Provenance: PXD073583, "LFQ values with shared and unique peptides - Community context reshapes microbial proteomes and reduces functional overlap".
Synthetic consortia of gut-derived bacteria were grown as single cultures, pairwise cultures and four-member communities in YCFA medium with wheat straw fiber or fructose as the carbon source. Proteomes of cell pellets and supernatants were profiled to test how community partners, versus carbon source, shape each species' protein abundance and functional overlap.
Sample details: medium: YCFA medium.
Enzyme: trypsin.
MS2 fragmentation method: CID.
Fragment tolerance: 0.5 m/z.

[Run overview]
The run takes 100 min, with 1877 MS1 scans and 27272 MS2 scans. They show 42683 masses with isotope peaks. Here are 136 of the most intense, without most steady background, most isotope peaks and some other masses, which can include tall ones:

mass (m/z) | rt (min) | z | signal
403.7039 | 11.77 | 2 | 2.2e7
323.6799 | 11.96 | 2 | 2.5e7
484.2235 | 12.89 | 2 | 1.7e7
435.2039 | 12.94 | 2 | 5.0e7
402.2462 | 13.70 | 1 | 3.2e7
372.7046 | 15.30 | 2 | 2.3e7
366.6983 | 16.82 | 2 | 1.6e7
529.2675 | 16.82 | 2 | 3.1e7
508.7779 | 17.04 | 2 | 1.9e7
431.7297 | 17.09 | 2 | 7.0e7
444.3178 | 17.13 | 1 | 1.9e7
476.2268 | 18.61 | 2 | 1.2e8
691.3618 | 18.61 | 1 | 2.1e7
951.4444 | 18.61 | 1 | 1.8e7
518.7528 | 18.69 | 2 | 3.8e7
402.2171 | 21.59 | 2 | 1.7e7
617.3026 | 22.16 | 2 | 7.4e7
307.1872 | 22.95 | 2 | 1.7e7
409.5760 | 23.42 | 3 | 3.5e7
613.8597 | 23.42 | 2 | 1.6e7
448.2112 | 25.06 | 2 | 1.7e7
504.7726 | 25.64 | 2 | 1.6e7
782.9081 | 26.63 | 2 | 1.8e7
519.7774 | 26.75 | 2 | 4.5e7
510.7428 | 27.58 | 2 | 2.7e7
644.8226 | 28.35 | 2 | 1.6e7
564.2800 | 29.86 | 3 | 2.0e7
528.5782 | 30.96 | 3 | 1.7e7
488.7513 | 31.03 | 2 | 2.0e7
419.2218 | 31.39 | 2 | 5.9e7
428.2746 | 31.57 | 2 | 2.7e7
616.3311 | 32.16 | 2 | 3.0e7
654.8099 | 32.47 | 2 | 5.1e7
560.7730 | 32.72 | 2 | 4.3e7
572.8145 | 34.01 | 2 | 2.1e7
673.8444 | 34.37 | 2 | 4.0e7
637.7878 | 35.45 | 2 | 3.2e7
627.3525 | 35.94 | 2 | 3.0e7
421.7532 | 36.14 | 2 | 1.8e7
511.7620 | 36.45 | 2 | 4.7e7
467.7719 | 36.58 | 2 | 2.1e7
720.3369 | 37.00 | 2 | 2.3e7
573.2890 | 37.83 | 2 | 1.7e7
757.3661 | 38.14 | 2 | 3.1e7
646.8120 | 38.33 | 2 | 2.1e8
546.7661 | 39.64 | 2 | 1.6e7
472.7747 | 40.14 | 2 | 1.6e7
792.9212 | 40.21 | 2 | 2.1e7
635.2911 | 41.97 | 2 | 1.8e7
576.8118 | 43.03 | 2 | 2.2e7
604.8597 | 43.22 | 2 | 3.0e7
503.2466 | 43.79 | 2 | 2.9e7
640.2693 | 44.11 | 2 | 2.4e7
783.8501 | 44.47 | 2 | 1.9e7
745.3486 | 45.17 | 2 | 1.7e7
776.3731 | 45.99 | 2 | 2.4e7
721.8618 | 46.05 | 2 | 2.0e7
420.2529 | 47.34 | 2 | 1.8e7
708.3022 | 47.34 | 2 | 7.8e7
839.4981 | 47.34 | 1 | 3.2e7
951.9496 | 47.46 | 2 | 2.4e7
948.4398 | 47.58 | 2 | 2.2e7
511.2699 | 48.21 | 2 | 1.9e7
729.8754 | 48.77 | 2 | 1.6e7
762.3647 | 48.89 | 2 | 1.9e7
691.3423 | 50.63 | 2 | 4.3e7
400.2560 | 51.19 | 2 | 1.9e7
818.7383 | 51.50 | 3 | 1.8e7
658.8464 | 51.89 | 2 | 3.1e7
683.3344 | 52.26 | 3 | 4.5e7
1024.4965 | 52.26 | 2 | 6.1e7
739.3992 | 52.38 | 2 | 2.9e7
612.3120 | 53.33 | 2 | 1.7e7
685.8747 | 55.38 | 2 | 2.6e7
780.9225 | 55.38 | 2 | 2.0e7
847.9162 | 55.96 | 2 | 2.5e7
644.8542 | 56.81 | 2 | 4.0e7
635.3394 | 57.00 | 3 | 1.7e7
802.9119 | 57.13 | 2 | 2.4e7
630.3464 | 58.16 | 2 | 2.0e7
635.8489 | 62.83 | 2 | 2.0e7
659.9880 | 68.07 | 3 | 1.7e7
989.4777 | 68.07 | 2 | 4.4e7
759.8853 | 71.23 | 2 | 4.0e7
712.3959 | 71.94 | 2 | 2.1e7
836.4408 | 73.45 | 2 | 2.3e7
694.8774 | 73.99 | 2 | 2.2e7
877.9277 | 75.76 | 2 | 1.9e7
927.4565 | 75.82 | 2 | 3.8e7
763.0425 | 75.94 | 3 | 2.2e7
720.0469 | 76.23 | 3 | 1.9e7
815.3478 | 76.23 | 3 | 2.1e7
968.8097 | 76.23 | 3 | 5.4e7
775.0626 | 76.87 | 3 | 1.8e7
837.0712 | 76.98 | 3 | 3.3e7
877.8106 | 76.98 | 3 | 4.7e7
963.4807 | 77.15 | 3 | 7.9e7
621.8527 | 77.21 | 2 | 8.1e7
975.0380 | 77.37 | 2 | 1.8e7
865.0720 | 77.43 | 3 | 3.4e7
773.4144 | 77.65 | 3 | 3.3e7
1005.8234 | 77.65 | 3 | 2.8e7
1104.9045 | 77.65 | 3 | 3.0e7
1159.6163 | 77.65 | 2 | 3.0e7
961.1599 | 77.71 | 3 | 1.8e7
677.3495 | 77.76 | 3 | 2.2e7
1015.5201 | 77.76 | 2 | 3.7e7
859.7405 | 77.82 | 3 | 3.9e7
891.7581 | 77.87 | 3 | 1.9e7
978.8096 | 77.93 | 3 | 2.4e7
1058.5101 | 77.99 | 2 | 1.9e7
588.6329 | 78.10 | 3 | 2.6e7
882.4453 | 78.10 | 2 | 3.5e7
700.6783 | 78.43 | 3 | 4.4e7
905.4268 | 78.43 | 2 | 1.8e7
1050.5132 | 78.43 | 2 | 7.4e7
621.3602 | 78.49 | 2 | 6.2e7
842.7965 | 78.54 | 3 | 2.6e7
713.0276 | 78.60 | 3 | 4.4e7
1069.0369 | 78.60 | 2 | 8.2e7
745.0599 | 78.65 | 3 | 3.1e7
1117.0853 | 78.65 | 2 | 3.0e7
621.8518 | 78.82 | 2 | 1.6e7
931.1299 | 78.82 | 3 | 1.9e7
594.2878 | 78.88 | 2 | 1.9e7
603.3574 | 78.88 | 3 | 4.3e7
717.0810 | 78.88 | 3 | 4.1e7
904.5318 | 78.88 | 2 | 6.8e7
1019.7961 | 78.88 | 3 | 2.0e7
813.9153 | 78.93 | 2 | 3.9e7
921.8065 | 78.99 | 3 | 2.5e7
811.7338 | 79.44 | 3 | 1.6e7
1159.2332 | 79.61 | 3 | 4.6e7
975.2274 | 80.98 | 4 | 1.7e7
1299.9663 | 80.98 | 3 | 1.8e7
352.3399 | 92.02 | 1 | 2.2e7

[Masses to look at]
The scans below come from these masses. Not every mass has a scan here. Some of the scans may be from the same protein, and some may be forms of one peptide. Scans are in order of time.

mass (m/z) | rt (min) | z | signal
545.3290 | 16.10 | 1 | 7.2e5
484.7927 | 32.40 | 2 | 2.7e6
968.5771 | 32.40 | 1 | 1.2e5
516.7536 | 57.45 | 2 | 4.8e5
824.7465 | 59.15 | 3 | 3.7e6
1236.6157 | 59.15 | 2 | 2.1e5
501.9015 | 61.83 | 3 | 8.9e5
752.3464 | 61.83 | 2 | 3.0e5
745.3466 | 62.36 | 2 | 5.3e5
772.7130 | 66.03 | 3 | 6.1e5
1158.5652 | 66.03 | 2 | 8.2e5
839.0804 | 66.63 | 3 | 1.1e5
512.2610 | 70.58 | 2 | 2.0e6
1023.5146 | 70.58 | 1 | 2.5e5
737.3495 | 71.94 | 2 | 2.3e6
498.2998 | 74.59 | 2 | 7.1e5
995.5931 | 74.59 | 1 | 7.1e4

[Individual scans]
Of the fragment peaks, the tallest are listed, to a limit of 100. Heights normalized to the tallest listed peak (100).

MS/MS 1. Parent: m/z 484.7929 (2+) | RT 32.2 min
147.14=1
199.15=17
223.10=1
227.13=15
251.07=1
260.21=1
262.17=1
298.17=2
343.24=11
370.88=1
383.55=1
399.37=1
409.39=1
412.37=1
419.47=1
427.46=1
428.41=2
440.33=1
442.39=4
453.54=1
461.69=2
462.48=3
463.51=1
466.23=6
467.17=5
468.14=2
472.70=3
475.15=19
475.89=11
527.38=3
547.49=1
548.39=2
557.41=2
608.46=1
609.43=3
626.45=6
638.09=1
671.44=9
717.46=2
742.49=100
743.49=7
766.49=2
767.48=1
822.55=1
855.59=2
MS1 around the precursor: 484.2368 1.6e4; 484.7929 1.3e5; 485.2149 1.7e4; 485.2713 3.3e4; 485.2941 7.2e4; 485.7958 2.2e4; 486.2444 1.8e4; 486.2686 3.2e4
Call: LIANDVPVK, 99%
Protein: UDP-N-acetyl-D-galactosamine dehydrogenase (SAMN02745229_01345, A0A1M5XVC5, Butyrivibrio fibrisolvens)
Fragment matches:
m/z 343.24: y3
m/z 442.39: y4
m/z 557.41: y5
m/z 671.44: y6
m/z 742.49: y7
m/z 855.59: y8
m/z 428.41: y8++
m/z 227.13: b2
m/z 298.17: b3
m/z 412.37: b4
m/z 527.38: b5
m/z 626.45: b6
m/z 609.43: b6-NH3
m/z 199.15: a2
m/z 475.89: prec-H2O++
m/z 743.49: y7 isotope

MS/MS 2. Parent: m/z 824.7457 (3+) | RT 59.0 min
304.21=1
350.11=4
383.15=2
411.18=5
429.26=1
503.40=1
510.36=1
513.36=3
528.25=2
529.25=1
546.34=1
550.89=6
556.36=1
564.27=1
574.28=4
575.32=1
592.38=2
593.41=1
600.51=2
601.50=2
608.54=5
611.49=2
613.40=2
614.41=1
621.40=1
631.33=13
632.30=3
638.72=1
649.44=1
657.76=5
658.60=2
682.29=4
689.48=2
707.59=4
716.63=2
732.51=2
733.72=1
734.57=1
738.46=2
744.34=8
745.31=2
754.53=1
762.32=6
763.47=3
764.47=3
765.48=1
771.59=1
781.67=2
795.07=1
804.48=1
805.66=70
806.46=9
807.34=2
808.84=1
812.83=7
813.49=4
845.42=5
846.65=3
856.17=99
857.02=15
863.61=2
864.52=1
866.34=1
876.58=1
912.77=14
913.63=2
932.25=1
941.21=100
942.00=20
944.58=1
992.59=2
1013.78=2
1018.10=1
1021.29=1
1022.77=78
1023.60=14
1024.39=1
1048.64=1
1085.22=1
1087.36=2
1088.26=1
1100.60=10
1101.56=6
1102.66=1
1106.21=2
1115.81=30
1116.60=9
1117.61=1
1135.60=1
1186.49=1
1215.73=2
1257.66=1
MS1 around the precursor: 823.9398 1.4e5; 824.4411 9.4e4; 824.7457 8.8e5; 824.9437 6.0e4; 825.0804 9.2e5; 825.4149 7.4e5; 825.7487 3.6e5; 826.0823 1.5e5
Call: ELGEYGITPVVVDPQADADEAKR, 99%
Protein: UDP-N-acetyl-D-galactosamine dehydrogenase (SAMN02745229_01345, A0A1M5XVC5, Butyrivibrio fibrisolvens)
Fragment matches:
m/z 1100.60: y10
m/z 550.89: y10++
m/z 608.54: y11++
m/z 657.76: y12++
m/z 707.59: y13++
m/z 805.66: y15++
m/z 856.17: y16++
m/z 912.77: y17++
m/z 941.21: y18++
m/z 1022.77: y19++
m/z 1115.81: y21++
m/z 592.38: b5
m/z 762.32: b7
m/z 863.61: b8
m/z 411.18: b4-H2O
m/z 574.28: b5-H2O
m/z 631.33: b6-H2O
m/z 845.42: b8-H2O
m/z 744.34: b7-H2O or y21+++
m/z 575.32: b5-H2O isotope
m/z 593.41: b5 isotope
m/z 632.30: b6-H2O isotope
m/z 763.47: b7 isotope
m/z 864.52: b8 isotope
m/z 1101.56: y10 isotope

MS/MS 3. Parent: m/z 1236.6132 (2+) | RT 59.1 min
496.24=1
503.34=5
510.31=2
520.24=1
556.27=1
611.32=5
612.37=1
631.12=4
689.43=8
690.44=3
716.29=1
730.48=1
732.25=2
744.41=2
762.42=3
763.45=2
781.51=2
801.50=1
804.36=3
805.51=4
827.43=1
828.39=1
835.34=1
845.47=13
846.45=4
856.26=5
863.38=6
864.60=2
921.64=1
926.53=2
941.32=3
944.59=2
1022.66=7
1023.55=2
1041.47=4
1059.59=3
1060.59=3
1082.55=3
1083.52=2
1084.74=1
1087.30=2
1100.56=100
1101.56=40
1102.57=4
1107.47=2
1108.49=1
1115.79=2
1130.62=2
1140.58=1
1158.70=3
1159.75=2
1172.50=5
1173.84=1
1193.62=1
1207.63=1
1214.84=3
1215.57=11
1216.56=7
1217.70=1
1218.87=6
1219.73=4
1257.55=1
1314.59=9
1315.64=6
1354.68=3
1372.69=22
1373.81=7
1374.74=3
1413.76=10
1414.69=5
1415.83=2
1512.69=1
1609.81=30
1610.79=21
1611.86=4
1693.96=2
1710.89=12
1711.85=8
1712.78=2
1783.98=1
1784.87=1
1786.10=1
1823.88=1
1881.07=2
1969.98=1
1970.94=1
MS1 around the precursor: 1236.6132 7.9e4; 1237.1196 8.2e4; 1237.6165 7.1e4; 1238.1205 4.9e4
Same neutral mass as scan 2, in a different charge state and at about the same time. The peaks in common include scan 2's b7, b8, y10, y15++, y19++ and y21++.
Call: ELGEYGITPVVVDPQADADEAKR, 99%
Protein: UDP-N-acetyl-D-galactosamine dehydrogenase (SAMN02745229_01345, A0A1M5XVC5, Butyrivibrio fibrisolvens)
Fragment matches:
m/z 503.34: y4
m/z 689.43: y6
m/z 804.36: y7
m/z 1100.56: y10
m/z 1215.57: y11
m/z 1314.59: y12
m/z 1413.76: y13
m/z 1609.81: y15
m/z 805.51: y15++
m/z 1710.89: y16
m/z 1881.07: y18
m/z 1022.66: y19++
m/z 1115.79: y21++
m/z 762.42: b7
m/z 863.38: b8
m/z 1059.59: b10
m/z 1158.70: b11
m/z 1372.69: b13
m/z 1969.98: b19
m/z 1082.55: y10-H2O
m/z 744.41: b7-H2O
m/z 845.47: b8-H2O
m/z 1041.47: b10-H2O
m/z 1354.68: b13-H2O
m/z 690.44: y6 isotope
m/z 1101.56: y10 isotope
m/z 1159.75: b11 isotope
m/z 1216.56: y11 isotope
m/z 1315.64: y12 isotope
m/z 1373.81: b13 isotope
m/z 1414.69: y13 isotope
m/z 1610.79: y15 isotope
m/z 1711.85: y16 isotope
m/z 1970.94: b19 isotope

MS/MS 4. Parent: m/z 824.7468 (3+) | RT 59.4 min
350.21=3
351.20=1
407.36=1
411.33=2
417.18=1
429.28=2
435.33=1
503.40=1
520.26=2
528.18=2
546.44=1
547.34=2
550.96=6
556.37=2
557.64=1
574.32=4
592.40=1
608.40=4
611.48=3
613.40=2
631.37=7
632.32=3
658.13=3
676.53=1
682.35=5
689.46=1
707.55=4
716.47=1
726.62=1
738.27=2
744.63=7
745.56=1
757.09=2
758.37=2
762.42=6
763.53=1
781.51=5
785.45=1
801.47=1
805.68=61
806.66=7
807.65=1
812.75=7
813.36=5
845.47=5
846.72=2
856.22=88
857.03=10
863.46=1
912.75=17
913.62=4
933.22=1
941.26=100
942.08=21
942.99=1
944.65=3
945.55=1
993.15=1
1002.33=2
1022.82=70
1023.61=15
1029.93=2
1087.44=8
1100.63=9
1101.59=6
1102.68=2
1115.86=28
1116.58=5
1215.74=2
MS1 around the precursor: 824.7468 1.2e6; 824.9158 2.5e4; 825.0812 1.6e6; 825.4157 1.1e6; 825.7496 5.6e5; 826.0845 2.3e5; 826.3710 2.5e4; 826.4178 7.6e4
Same precursor as scan 2 and at about the same time. The peaks in common include that scan's y12++, y13++, y15++, y16++, y17++, y18++, y19++ and y21++.
Call: ELGEYGITPVVVDPQADADEAKR, 99%
Protein: UDP-N-acetyl-D-galactosamine dehydrogenase (SAMN02745229_01345, A0A1M5XVC5, Butyrivibrio fibrisolvens)
Fragment matches:
m/z 1100.63: y10
m/z 550.96: y10++
m/z 608.40: y11++
m/z 658.13: y12++
m/z 707.55: y13++
m/z 805.68: y15++
m/z 856.22: y16++
m/z 912.75: y17++
m/z 941.26: y18++
m/z 1022.82: y19++
m/z 1087.44: y20++
m/z 1115.86: y21++
m/z 762.42: b7
m/z 411.33: b4-H2O
m/z 574.32: b5-H2O
m/z 631.37: b6-H2O
m/z 845.47: b8-H2O
m/z 632.32: b6-H2O isotope
m/z 763.53: b7 isotope
m/z 1101.59: y10 isotope

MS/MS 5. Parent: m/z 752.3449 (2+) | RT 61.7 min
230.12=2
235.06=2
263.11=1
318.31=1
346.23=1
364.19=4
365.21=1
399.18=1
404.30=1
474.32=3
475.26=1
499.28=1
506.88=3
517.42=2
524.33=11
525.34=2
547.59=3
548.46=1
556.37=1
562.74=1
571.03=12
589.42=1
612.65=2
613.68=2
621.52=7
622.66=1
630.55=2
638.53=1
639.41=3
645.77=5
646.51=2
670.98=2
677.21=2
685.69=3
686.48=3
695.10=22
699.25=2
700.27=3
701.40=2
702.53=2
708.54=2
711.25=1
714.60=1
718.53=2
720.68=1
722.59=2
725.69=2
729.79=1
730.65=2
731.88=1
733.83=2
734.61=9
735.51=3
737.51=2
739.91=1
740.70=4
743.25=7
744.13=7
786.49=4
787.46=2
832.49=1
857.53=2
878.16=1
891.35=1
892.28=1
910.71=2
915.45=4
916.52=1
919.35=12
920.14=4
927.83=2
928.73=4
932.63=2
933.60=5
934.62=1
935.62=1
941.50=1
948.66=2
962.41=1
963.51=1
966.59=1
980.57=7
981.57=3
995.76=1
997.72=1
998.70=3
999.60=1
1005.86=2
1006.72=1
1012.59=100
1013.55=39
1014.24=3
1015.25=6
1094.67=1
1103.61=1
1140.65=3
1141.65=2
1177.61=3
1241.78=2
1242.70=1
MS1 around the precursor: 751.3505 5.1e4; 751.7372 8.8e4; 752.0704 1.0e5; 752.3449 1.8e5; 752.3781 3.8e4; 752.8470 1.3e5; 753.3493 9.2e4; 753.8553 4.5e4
Call: DFTKPEFDYWR, 99%
Protein: UDP-N-acetyl-D-galactosamine dehydrogenase (SAMN02745229_01345, A0A1M5XVC5, Butyrivibrio fibrisolvens)
Fragment matches:
m/z 524.33: y3
m/z 639.41: y4
m/z 786.49: y5
m/z 915.45: y6
m/z 1012.59: y7
m/z 506.88: y7++
m/z 1140.65: y8
m/z 571.03: y8++
m/z 695.10: y10++
m/z 364.19: b3
m/z 980.57: b8
m/z 474.32: b4-H2O
m/z 365.21: b3 isotope
m/z 525.34: y3 isotope
m/z 787.46: y5 isotope
m/z 916.52: y6 isotope
m/z 981.57: b8 isotope
m/z 1013.55: y7 isotope
m/z 1141.65: y8 isotope

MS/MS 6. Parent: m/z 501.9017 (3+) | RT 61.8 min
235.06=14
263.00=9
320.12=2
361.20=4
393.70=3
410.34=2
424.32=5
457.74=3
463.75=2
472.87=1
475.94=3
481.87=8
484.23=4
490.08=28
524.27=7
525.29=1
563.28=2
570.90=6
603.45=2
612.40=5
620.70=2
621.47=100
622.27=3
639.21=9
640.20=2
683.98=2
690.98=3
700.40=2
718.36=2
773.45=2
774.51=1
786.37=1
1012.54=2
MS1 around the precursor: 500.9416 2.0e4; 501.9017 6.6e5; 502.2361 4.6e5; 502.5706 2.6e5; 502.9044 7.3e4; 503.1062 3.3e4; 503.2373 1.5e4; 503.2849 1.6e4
Same neutral mass as scan 5, at another charge and at about the same time. The peaks in common include that scan's y3, y4, y5, y7 and y8++.
Call: DFTKPEFDYWR, 99%
Protein: UDP-N-acetyl-D-galactosamine dehydrogenase (SAMN02745229_01345, A0A1M5XVC5, Butyrivibrio fibrisolvens)
Fragment matches:
m/z 361.20: y2
m/z 524.27: y3
m/z 639.21: y4
m/z 786.37: y5
m/z 393.70: y5++
m/z 1012.54: y7
m/z 570.90: y8++
m/z 621.47: y9++
m/z 263.00: b2
m/z 718.36: b6
m/z 612.40: y9-H2O++
m/z 424.32: b7-H2O++
m/z 481.87: b8-H2O++
m/z 563.28: b9-H2O++
m/z 235.06: a2
m/z 525.29: y3 isotope
m/z 640.20: y4 isotope

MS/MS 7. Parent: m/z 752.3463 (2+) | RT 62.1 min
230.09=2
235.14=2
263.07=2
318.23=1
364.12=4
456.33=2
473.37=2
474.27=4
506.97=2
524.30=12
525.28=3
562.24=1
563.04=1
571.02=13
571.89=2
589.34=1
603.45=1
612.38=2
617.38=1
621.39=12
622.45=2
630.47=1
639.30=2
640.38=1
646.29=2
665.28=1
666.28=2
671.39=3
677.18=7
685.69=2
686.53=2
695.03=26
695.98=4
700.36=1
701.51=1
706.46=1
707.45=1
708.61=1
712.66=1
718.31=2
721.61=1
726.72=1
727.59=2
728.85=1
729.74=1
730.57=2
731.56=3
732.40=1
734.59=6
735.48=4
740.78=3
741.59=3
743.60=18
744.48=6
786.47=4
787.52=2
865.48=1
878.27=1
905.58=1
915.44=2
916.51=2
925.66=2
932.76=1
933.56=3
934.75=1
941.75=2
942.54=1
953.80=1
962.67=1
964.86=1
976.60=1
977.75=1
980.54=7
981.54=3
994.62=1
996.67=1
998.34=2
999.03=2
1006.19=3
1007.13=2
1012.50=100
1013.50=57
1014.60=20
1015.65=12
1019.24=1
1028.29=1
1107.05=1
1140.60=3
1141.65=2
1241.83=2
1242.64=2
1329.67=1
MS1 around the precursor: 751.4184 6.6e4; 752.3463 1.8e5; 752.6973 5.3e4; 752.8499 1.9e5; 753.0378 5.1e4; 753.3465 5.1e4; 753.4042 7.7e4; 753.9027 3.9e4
The same precursor as scan 5 and at about the same time. Recurring here: scan 5's y3, y4, y5, y6, y7, y8, y8++ and y10++.
Call: DFTKPEFDYWR, 99%
Protein: UDP-N-acetyl-D-galactosamine dehydrogenase (SAMN02745229_01345, A0A1M5XVC5, Butyrivibrio fibrisolvens)
Fragment matches:
m/z 524.30: y3
m/z 639.30: y4
m/z 786.47: y5
m/z 915.44: y6
m/z 1012.50: y7
m/z 1140.60: y8
m/z 571.02: y8++
m/z 695.03: y10++
m/z 364.12: b3
m/z 718.31: b6
m/z 980.54: b8
m/z 612.38: y9-H2O++
m/z 474.27: b4-H2O
m/z 235.14: a2
m/z 621.39: y9++ or y4-H2O
m/z 743.60: prec-H2O++
m/z 525.28: y3 isotope
m/z 787.52: y5 isotope
m/z 916.51: y6 isotope
m/z 981.54: b8 isotope
m/z 1013.50: y7 isotope
m/z 1141.65: y8 isotope

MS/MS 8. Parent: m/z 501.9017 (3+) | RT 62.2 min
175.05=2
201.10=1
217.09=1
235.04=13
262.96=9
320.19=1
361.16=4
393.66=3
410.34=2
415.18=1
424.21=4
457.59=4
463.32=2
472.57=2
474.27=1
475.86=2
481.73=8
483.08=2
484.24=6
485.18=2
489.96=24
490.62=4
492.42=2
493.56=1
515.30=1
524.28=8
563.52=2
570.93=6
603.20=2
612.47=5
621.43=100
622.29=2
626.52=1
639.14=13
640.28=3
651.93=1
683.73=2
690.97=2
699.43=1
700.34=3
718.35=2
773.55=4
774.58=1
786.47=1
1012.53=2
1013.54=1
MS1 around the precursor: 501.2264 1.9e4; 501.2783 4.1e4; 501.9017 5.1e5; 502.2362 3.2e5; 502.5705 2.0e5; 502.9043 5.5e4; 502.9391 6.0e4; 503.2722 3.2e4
The same precursor as scan 6 and at about the same time. Recurring here: scan 6's b6, y2, y3, y4, y5++, y7, y8++ and y9++.
Call: DFTKPEFDYWR, 99%
Protein: UDP-N-acetyl-D-galactosamine dehydrogenase (SAMN02745229_01345, A0A1M5XVC5, Butyrivibrio fibrisolvens)
Fragment matches:
m/z 361.16: y2
m/z 524.28: y3
m/z 639.14: y4
m/z 393.66: y5++
m/z 1012.53: y7
m/z 570.93: y8++
m/z 621.43: y9++
m/z 492.42: b4
m/z 718.35: b6
m/z 490.62: b8++
m/z 612.47: y9-H2O++
m/z 700.34: b6-H2O
m/z 424.21: b7-H2O++
m/z 481.73: b8-H2O++
m/z 235.04: a2
m/z 262.96: b2 or y3++
m/z 640.28: y4 isotope
m/z 1013.54: y7 isotope

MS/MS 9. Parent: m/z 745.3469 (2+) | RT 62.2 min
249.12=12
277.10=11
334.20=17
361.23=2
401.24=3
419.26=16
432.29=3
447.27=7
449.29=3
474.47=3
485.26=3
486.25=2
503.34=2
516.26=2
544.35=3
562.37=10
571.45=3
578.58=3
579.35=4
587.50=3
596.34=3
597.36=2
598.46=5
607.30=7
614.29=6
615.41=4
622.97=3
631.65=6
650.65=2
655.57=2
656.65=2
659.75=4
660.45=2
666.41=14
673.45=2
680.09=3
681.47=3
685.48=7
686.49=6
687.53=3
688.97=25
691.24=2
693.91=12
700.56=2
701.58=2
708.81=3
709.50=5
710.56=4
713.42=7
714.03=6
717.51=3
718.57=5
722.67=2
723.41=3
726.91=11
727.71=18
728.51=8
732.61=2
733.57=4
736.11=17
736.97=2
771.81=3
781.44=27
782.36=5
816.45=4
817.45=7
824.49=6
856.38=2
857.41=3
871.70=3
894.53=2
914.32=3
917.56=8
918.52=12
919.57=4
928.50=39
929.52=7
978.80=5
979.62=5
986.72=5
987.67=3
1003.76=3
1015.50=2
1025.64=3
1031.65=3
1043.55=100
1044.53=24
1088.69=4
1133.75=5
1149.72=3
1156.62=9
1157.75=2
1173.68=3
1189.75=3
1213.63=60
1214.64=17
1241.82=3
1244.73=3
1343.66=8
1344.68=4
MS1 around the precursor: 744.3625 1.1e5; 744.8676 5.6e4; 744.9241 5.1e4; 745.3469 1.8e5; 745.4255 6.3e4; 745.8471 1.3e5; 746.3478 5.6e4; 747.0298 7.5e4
Call: LYGIDFDSM[Oxidation]DAVK, 99%
Protein: UDP-N-acetyl-D-galactosamine dehydrogenase (SAMN02745229_01345, A0A1M5XVC5, Butyrivibrio fibrisolvens)
Fragment matches:
m/z 432.29: y4
m/z 579.35: y5
m/z 666.41: y6
m/z 781.44: y7
m/z 928.50: y8
m/z 1043.55: y9
m/z 1156.62: y10
m/z 1213.63: y11
m/z 688.97: y12++
m/z 277.10: b2
m/z 334.20: b3
m/z 447.27: b4
m/z 562.37: b5
m/z 709.50: b6
m/z 824.49: b7
m/z 1173.68: b10
m/z 1244.73: b11
m/z 1343.66: b12
m/z 544.35: b5-H2O
m/z 249.12: a2
m/z 419.26: a4
m/z 681.47: a6
m/z 782.36: y7 isotope
m/z 929.52: y8 isotope
m/z 1044.53: y9 isotope
m/z 1157.75: y10 isotope
m/z 1214.64: y11 isotope
m/z 1344.68: b12 isotope

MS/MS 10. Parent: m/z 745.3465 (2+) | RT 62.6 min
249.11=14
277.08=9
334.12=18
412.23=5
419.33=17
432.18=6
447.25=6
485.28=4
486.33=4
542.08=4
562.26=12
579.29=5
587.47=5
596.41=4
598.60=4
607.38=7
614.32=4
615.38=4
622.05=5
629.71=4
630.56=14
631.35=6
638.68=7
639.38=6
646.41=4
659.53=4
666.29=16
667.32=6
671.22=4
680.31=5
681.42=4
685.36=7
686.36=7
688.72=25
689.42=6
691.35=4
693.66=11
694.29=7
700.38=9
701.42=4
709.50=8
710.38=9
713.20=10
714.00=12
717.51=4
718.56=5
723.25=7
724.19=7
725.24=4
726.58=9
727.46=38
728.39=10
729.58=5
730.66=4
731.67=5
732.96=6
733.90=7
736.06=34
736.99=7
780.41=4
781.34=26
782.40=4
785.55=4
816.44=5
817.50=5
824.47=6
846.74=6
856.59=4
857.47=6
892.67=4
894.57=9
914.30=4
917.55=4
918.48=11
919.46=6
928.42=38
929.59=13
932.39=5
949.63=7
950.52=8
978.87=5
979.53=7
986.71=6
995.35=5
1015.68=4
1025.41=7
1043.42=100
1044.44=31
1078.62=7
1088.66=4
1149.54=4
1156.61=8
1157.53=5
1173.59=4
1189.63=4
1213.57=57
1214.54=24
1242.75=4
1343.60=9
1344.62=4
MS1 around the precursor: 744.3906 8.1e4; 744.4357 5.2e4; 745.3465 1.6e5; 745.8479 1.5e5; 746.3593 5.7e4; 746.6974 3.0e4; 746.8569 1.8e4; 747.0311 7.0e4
Same precursor as scan 9 and at about the same time. Recurring here: that scan's y4, y5, y6, y7, y8, y9, y11 and y12++.
Call: LYGIDFDSM[Oxidation]DAVK, 99%
Protein: UDP-N-acetyl-D-galactosamine dehydrogenase (SAMN02745229_01345, A0A1M5XVC5, Butyrivibrio fibrisolvens)
Fragment matches:
m/z 432.18: y4
m/z 579.29: y5
m/z 666.29: y6
m/z 781.34: y7
m/z 928.42: y8
m/z 1043.42: y9
m/z 1213.57: y11
m/z 688.72: y12++
m/z 277.08: b2
m/z 334.12: b3
m/z 447.25: b4
m/z 562.26: b5
m/z 824.47: b7
m/z 1173.59: b10
m/z 1343.60: b12
m/z 1025.41: y9-H2O
m/z 691.35: b6-H2O
m/z 249.11: a2
m/z 419.33: a4
m/z 736.06: prec-H2O++
m/z 667.32: y6 isotope
m/z 782.40: y7 isotope
m/z 929.59: y8 isotope
m/z 1044.44: y9 isotope
m/z 1214.54: y11 isotope
m/z 1344.62: b12 isotope

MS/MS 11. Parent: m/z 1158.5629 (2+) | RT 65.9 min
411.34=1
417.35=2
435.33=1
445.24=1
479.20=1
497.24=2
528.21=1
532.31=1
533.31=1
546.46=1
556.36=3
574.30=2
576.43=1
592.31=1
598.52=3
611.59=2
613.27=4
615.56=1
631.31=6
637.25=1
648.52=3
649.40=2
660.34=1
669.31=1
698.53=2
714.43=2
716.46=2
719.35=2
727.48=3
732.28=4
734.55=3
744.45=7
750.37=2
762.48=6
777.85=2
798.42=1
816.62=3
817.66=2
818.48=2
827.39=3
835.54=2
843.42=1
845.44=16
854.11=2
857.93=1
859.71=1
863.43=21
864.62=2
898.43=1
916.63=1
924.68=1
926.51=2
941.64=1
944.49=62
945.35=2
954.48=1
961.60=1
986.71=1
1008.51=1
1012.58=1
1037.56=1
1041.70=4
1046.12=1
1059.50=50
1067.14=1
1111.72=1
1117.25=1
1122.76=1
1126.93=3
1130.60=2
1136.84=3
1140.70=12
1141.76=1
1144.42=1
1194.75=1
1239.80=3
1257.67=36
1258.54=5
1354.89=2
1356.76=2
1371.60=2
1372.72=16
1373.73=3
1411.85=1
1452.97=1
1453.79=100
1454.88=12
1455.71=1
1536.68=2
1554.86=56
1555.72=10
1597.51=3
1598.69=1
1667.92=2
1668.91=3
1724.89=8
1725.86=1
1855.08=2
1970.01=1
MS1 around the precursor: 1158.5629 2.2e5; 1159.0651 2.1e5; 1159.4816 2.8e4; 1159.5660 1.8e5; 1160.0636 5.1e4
Relative to scan 3, this peptide measures about 156.10 Da lighter. Shared peaks include scan 3's b7, b8 and b13. Moved by the same mass: scan 3's y7 to 648.52 (y6 here), y10 to 944.49 (y9 here), y11 to 1059.50 (y10 here), y13 to 1257.67 (y12 here), y15 to 1453.79 (y14 here).
Call: ELGEYGITPVVVDPQADADEAK, 99%
Protein: UDP-N-acetyl-D-galactosamine dehydrogenase (SAMN02745229_01345, A0A1M5XVC5, Butyrivibrio fibrisolvens)
Fragment matches:
m/z 648.52: y6
m/z 944.49: y9
m/z 1059.50: y10
m/z 1257.67: y12
m/z 1356.76: y13
m/z 1453.79: y14
m/z 727.48: y14++
m/z 1554.86: y15
m/z 1667.92: y16
m/z 1724.89: y17
m/z 762.48: b7
m/z 863.43: b8
m/z 1372.72: b13
m/z 1668.91: b16
m/z 926.51: y9-H2O
m/z 854.11: y17-H2O++
m/z 574.30: b5-H2O
m/z 744.45: b7-H2O
m/z 845.44: b8-H2O
m/z 1041.70: b10-H2O
m/z 1140.70: b11-H2O
m/z 1239.80: b12-H2O
m/z 734.55: a7
m/z 835.54: a8
m/z 864.62: b8 isotope
m/z 945.35: y9 isotope
m/z 1141.76: b11-H2O isotope
m/z 1258.54: y12 isotope
m/z 1373.73: b13 isotope
m/z 1454.88: y14 isotope
m/z 1555.72: y15 isotope
m/z 1725.86: y17 isotope

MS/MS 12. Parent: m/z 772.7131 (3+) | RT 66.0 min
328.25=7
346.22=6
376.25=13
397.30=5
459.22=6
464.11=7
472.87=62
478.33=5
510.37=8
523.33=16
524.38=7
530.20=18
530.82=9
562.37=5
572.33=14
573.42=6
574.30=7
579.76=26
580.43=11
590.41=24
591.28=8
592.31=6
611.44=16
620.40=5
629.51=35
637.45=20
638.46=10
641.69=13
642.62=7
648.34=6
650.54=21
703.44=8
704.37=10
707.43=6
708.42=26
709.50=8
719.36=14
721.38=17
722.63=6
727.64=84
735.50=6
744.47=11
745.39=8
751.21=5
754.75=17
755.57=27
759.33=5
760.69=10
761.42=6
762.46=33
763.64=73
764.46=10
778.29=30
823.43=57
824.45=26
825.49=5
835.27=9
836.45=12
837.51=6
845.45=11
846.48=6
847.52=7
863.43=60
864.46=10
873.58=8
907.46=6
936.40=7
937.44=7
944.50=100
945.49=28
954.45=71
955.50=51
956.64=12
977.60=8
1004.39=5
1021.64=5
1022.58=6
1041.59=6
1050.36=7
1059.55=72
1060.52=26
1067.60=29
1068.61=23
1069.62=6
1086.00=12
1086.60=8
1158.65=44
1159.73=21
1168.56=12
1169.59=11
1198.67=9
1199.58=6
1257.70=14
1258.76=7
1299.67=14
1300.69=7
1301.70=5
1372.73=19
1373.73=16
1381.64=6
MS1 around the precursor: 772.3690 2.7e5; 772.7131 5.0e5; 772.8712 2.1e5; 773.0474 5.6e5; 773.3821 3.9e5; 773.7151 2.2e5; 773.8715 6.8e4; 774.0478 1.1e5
The same neutral mass as scan 11, at another charge and at about the same time. The peaks in common include that scan's b7, b8, b13, y6, y9 and y14++.
Call: ELGEYGITPVVVDPQADADEAK, 90%
Protein: UDP-N-acetyl-D-galactosamine dehydrogenase (SAMN02745229_01345, A0A1M5XVC5, Butyrivibrio fibrisolvens)
Fragment matches:
m/z 648.34: y6
m/z 719.36: y7
m/z 847.52: y8
m/z 944.50: y9
m/z 472.87: y9++
m/z 727.64: y14++
m/z 778.29: y15++
m/z 762.46: b7
m/z 863.43: b8
m/z 1372.73: b13
m/z 735.50: b14++
m/z 835.27: b16++
m/z 574.30: b5-H2O
m/z 744.47: b7-H2O
m/z 845.45: b8-H2O
m/z 579.76: y11++ or b11++
m/z 629.51: y12++ or b12++
m/z 1059.55: y10 or b10
m/z 1158.65: b11 or y11
m/z 1257.70: y12 or b12
m/z 846.48: b8-H2O isotope
m/z 864.46: b8 isotope
m/z 945.49: y9 isotope
m/z 1373.73: b13 isotope

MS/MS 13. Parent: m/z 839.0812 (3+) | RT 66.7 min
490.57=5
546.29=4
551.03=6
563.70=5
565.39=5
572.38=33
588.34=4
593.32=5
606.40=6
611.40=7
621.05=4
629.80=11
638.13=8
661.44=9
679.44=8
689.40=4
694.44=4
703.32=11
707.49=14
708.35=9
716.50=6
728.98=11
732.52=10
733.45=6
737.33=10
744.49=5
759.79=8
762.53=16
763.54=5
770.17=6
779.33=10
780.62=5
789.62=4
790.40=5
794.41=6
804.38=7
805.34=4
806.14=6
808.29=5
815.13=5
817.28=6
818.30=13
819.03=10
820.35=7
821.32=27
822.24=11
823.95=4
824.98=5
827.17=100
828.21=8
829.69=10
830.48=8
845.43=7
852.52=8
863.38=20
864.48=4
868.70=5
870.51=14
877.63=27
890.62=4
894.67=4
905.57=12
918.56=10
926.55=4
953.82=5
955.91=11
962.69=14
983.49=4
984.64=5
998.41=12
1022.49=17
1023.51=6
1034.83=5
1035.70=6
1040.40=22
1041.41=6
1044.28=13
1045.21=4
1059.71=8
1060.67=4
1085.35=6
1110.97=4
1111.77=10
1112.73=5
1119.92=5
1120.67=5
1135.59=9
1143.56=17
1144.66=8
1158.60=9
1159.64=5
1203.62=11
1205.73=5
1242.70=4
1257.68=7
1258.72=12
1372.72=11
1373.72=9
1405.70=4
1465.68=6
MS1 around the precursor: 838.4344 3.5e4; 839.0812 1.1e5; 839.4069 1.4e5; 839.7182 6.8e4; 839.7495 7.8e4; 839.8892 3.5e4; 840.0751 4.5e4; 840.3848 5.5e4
Relative to scan 4, the neutral mass is about 43.00 Da heavier. The peaks in common include scan 4's b7. Moved by the same mass, divided by the ion's charge: scan 4's y10 to 1143.56, y10++ to 572.38, y12++ to 679.44, y13++ to 728.98, y15++ to 827.17.
Call: ELGEYGITPVVVDPQADADEAK[Carbamyl]R, 65%
Protein: UDP-N-acetyl-D-galactosamine dehydrogenase (SAMN02745229_01345, A0A1M5XVC5, Butyrivibrio fibrisolvens), if the peptide is right
Fragment matches:
m/z 546.29: y4
m/z 661.44: y5
m/z 732.52: y6
m/z 918.56: y8
m/z 1143.56: y10
m/z 572.38: y10++
m/z 1258.72: y11
m/z 679.44: y12++
m/z 728.98: y13++
m/z 827.17: y15++
m/z 877.63: y16++
m/z 962.69: y18++
m/z 1044.28: y19++
m/z 762.53: b7
m/z 863.38: b8
m/z 1059.71: b10
m/z 1158.60: b11
m/z 1257.68: b12
m/z 1372.72: b13
m/z 845.43: b8-H2O
m/z 629.80: y11++ or b12++
m/z 763.54: b7 isotope
m/z 864.48: b8 isotope
m/z 1060.67: b10 isotope
m/z 1144.66: y10 isotope
m/z 1159.64: b11 isotope
m/z 1373.72: b13 isotope

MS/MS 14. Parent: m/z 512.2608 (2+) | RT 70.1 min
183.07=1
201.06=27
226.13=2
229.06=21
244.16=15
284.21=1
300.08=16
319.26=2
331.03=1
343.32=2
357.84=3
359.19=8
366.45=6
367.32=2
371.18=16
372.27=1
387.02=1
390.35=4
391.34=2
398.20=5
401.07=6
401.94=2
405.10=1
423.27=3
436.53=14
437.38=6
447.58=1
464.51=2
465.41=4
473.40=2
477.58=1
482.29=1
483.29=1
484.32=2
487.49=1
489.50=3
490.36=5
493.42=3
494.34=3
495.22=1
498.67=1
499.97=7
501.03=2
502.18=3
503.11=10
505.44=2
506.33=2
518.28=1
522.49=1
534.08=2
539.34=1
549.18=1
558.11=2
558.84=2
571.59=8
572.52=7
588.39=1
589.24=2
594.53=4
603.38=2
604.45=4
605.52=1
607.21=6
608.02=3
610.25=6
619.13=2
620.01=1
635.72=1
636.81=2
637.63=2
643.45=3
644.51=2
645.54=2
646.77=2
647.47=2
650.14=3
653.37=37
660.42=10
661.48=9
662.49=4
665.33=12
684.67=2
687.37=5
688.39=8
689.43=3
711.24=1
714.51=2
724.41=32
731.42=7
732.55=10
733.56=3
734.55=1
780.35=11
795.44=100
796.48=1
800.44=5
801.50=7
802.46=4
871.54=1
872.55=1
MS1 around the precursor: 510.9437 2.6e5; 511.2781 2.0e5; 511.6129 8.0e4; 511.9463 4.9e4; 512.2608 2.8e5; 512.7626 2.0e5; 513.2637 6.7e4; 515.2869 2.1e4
Call: DIAAFFDPK, 99%
Protein: UDP-N-acetyl-D-galactosamine dehydrogenase (SAMN02745229_01345, A0A1M5XVC5, Butyrivibrio fibrisolvens)
Fragment matches:
m/z 244.16: y2
m/z 359.19: y3
m/z 653.37: y5
m/z 724.41: y6
m/z 795.44: y7
m/z 229.06: b2
m/z 300.08: b3
m/z 371.18: b4
m/z 665.33: b6
m/z 780.35: b7
m/z 226.13: y2-H2O
m/z 201.06: a2
m/z 503.11: prec-H2O++
m/z 372.27: b4 isotope
m/z 796.48: y7 isotope

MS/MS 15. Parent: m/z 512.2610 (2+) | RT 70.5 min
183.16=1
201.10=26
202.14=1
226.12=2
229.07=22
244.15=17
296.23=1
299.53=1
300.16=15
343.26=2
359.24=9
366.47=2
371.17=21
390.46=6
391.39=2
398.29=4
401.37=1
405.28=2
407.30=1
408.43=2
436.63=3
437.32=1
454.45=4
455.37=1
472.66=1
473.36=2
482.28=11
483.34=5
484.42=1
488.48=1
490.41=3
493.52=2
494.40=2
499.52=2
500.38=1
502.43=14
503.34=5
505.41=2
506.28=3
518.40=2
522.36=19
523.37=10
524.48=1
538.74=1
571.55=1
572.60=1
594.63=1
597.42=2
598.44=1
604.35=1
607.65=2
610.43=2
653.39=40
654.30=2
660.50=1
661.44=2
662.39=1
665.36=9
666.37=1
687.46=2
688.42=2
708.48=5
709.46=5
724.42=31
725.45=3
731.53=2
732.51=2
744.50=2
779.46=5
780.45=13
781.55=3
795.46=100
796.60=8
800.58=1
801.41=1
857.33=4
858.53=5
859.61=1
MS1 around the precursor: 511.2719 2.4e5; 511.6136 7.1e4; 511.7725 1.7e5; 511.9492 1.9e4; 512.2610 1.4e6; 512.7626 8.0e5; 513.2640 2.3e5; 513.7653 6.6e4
Same precursor as scan 14 and at about the same time. Shared peaks include scan 14's b4, b6, b7, y2, y3, y5, y6 and y7.
Call: DIAAFFDPK, 99%
Protein: UDP-N-acetyl-D-galactosamine dehydrogenase (SAMN02745229_01345, A0A1M5XVC5, Butyrivibrio fibrisolvens)
Fragment matches:
m/z 244.15: y2
m/z 359.24: y3
m/z 506.28: y4
m/z 653.39: y5
m/z 724.42: y6
m/z 795.46: y7
m/z 398.29: y7++
m/z 229.07: b2
m/z 300.16: b3
m/z 371.17: b4
m/z 665.36: b6
m/z 780.45: b7
m/z 226.12: y2-H2O
m/z 201.10: a2
m/z 654.30: y5 isotope
m/z 666.37: b6 isotope
m/z 725.45: y6 isotope
m/z 781.55: b7 isotope
m/z 796.60: y7 isotope

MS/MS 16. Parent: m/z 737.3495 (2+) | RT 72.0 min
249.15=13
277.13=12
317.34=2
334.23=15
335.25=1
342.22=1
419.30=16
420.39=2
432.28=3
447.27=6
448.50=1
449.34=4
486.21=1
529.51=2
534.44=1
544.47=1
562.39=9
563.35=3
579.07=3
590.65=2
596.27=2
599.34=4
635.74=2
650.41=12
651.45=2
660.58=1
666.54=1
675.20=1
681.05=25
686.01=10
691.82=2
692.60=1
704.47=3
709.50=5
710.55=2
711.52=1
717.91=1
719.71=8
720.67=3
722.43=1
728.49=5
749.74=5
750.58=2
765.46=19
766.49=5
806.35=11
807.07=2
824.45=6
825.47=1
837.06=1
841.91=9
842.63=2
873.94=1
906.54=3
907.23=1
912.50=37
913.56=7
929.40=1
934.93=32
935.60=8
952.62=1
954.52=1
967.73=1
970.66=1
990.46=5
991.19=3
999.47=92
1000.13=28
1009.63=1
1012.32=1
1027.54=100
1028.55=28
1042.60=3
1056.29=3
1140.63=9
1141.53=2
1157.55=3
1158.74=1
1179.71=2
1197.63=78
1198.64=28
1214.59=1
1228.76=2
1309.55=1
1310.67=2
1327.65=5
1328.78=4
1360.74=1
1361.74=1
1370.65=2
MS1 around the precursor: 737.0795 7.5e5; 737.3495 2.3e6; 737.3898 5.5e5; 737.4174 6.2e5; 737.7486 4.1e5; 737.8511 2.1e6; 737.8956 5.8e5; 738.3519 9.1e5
Relative to scan 10, the neutral mass is about 15.99 Da lighter. The peaks in common include scan 10's b2, b3, b4, b5, b7 and y4. Moved by the same mass: that scan's b10 to 1157.55, b12 to 1327.65, y5 to 563.35, y6 to 650.41, y7 to 765.46.
Call: LYGIDFDSMDAVK, 99%
Protein: UDP-N-acetyl-D-galactosamine dehydrogenase (SAMN02745229_01345, A0A1M5XVC5, Butyrivibrio fibrisolvens)
Fragment matches:
m/z 317.34: y3
m/z 432.28: y4
m/z 563.35: y5
m/z 650.41: y6
m/z 765.46: y7
m/z 912.50: y8
m/z 1027.54: y9
m/z 1140.63: y10
m/z 1197.63: y11
m/z 599.34: y11++
m/z 681.05: y12++
m/z 277.13: b2
m/z 334.23: b3
m/z 447.27: b4
m/z 562.39: b5
m/z 709.50: b6
m/z 824.45: b7
m/z 1042.60: b9
m/z 1157.55: b10
m/z 1327.65: b12
m/z 806.35: b7-H2O
m/z 249.15: a2
m/z 419.30: a4
m/z 728.49: prec-H2O++
m/z 651.45: y6 isotope
m/z 710.55: b6 isotope
m/z 766.49: y7 isotope
m/z 825.47: b7 isotope
m/z 913.56: y8 isotope
m/z 1028.55: y9 isotope
m/z 1141.53: y10 isotope
m/z 1158.74: b10 isotope
m/z 1198.64: y11 isotope
m/z 1328.78: b12 isotope

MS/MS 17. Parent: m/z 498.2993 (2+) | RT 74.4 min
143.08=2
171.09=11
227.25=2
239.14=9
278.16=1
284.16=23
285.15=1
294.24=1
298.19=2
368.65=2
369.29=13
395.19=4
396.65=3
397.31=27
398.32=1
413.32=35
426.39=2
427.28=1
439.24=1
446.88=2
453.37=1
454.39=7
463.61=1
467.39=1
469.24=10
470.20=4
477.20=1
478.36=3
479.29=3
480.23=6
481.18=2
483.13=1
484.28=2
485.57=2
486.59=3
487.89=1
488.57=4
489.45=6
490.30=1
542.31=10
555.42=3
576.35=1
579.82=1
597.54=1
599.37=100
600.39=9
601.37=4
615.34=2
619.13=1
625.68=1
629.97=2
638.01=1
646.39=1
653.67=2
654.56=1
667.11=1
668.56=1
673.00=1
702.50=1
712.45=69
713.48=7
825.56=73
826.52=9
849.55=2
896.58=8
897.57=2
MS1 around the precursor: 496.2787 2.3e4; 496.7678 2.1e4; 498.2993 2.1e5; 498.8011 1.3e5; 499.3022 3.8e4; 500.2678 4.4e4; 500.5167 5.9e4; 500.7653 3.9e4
Call: VAILGFTFK, 99%
Protein: UDP-N-acetyl-D-galactosamine dehydrogenase (SAMN02745229_01345, A0A1M5XVC5, Butyrivibrio fibrisolvens)
Fragment matches:
m/z 395.19: y3
m/z 542.31: y4
m/z 599.37: y5
m/z 712.45: y6
m/z 825.56: y7
m/z 413.32: y7++
m/z 896.58: y8
m/z 171.09: b2
m/z 284.16: b3
m/z 397.31: b4
m/z 454.39: b5
m/z 601.37: b6
m/z 849.55: b8
m/z 369.29: a4
m/z 489.45: prec-H2O++
m/z 398.32: b4 isotope
m/z 600.39: y5 isotope
m/z 713.48: y6 isotope
m/z 826.52: y7 isotope
m/z 897.57: y8 isotope

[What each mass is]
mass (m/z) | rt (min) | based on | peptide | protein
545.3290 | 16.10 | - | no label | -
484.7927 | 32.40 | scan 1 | LIANDVPVK | UDP-N-acetyl-D-galactosamine dehydrogenase (A0A1M5XVC5)
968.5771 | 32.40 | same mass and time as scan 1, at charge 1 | LIANDVPVK | UDP-N-acetyl-D-galactosamine dehydrogenase (A0A1M5XVC5)
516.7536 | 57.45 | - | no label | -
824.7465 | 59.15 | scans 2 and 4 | ELGEYGITPVVVDPQADADEAKR | UDP-N-acetyl-D-galactosamine dehydrogenase (A0A1M5XVC5)
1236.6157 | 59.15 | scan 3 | ELGEYGITPVVVDPQADADEAKR | UDP-N-acetyl-D-galactosamine dehydrogenase (A0A1M5XVC5)
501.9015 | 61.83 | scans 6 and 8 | DFTKPEFDYWR | UDP-N-acetyl-D-galactosamine dehydrogenase (A0A1M5XVC5)
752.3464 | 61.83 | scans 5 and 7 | DFTKPEFDYWR | UDP-N-acetyl-D-galactosamine dehydrogenase (A0A1M5XVC5)
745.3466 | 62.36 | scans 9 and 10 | LYGIDFDSM[Oxidation]DAVK | UDP-N-acetyl-D-galactosamine dehydrogenase (A0A1M5XVC5)
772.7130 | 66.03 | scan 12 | ELGEYGITPVVVDPQADADEAK | UDP-N-acetyl-D-galactosamine dehydrogenase (A0A1M5XVC5)
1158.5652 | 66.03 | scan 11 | ELGEYGITPVVVDPQADADEAK | UDP-N-acetyl-D-galactosamine dehydrogenase (A0A1M5XVC5)
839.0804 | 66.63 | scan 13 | ELGEYGITPVVVDPQADADEAK[Carbamyl]R (uncertain) | UDP-N-acetyl-D-galactosamine dehydrogenase (A0A1M5XVC5), if the peptide is right
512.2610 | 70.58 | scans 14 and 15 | DIAAFFDPK | UDP-N-acetyl-D-galactosamine dehydrogenase (A0A1M5XVC5)
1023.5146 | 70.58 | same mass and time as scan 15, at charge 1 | DIAAFFDPK | UDP-N-acetyl-D-galactosamine dehydrogenase (A0A1M5XVC5)
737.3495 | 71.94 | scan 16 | LYGIDFDSMDAVK | UDP-N-acetyl-D-galactosamine dehydrogenase (A0A1M5XVC5)
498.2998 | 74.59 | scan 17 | VAILGFTFK | UDP-N-acetyl-D-galactosamine dehydrogenase (A0A1M5XVC5)
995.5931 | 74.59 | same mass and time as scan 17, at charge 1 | VAILGFTFK | UDP-N-acetyl-D-galactosamine dehydrogenase (A0A1M5XVC5)

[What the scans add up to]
- Scans 1, 2, 3, 4, 5, 6, 7, 8, 9, 10, 11, 12, 14, 15, 16 and 17: 7 peptides of UDP-N-acetyl-D-galactosamine dehydrogenase (SAMN02745229_01345, A0A1M5XVC5, Butyrivibrio fibrisolvens). These scans cover residues 309-317, 321-329, 346-381, 402-410 and 427-437 of its 438 residues. Scan 13 may belong here too.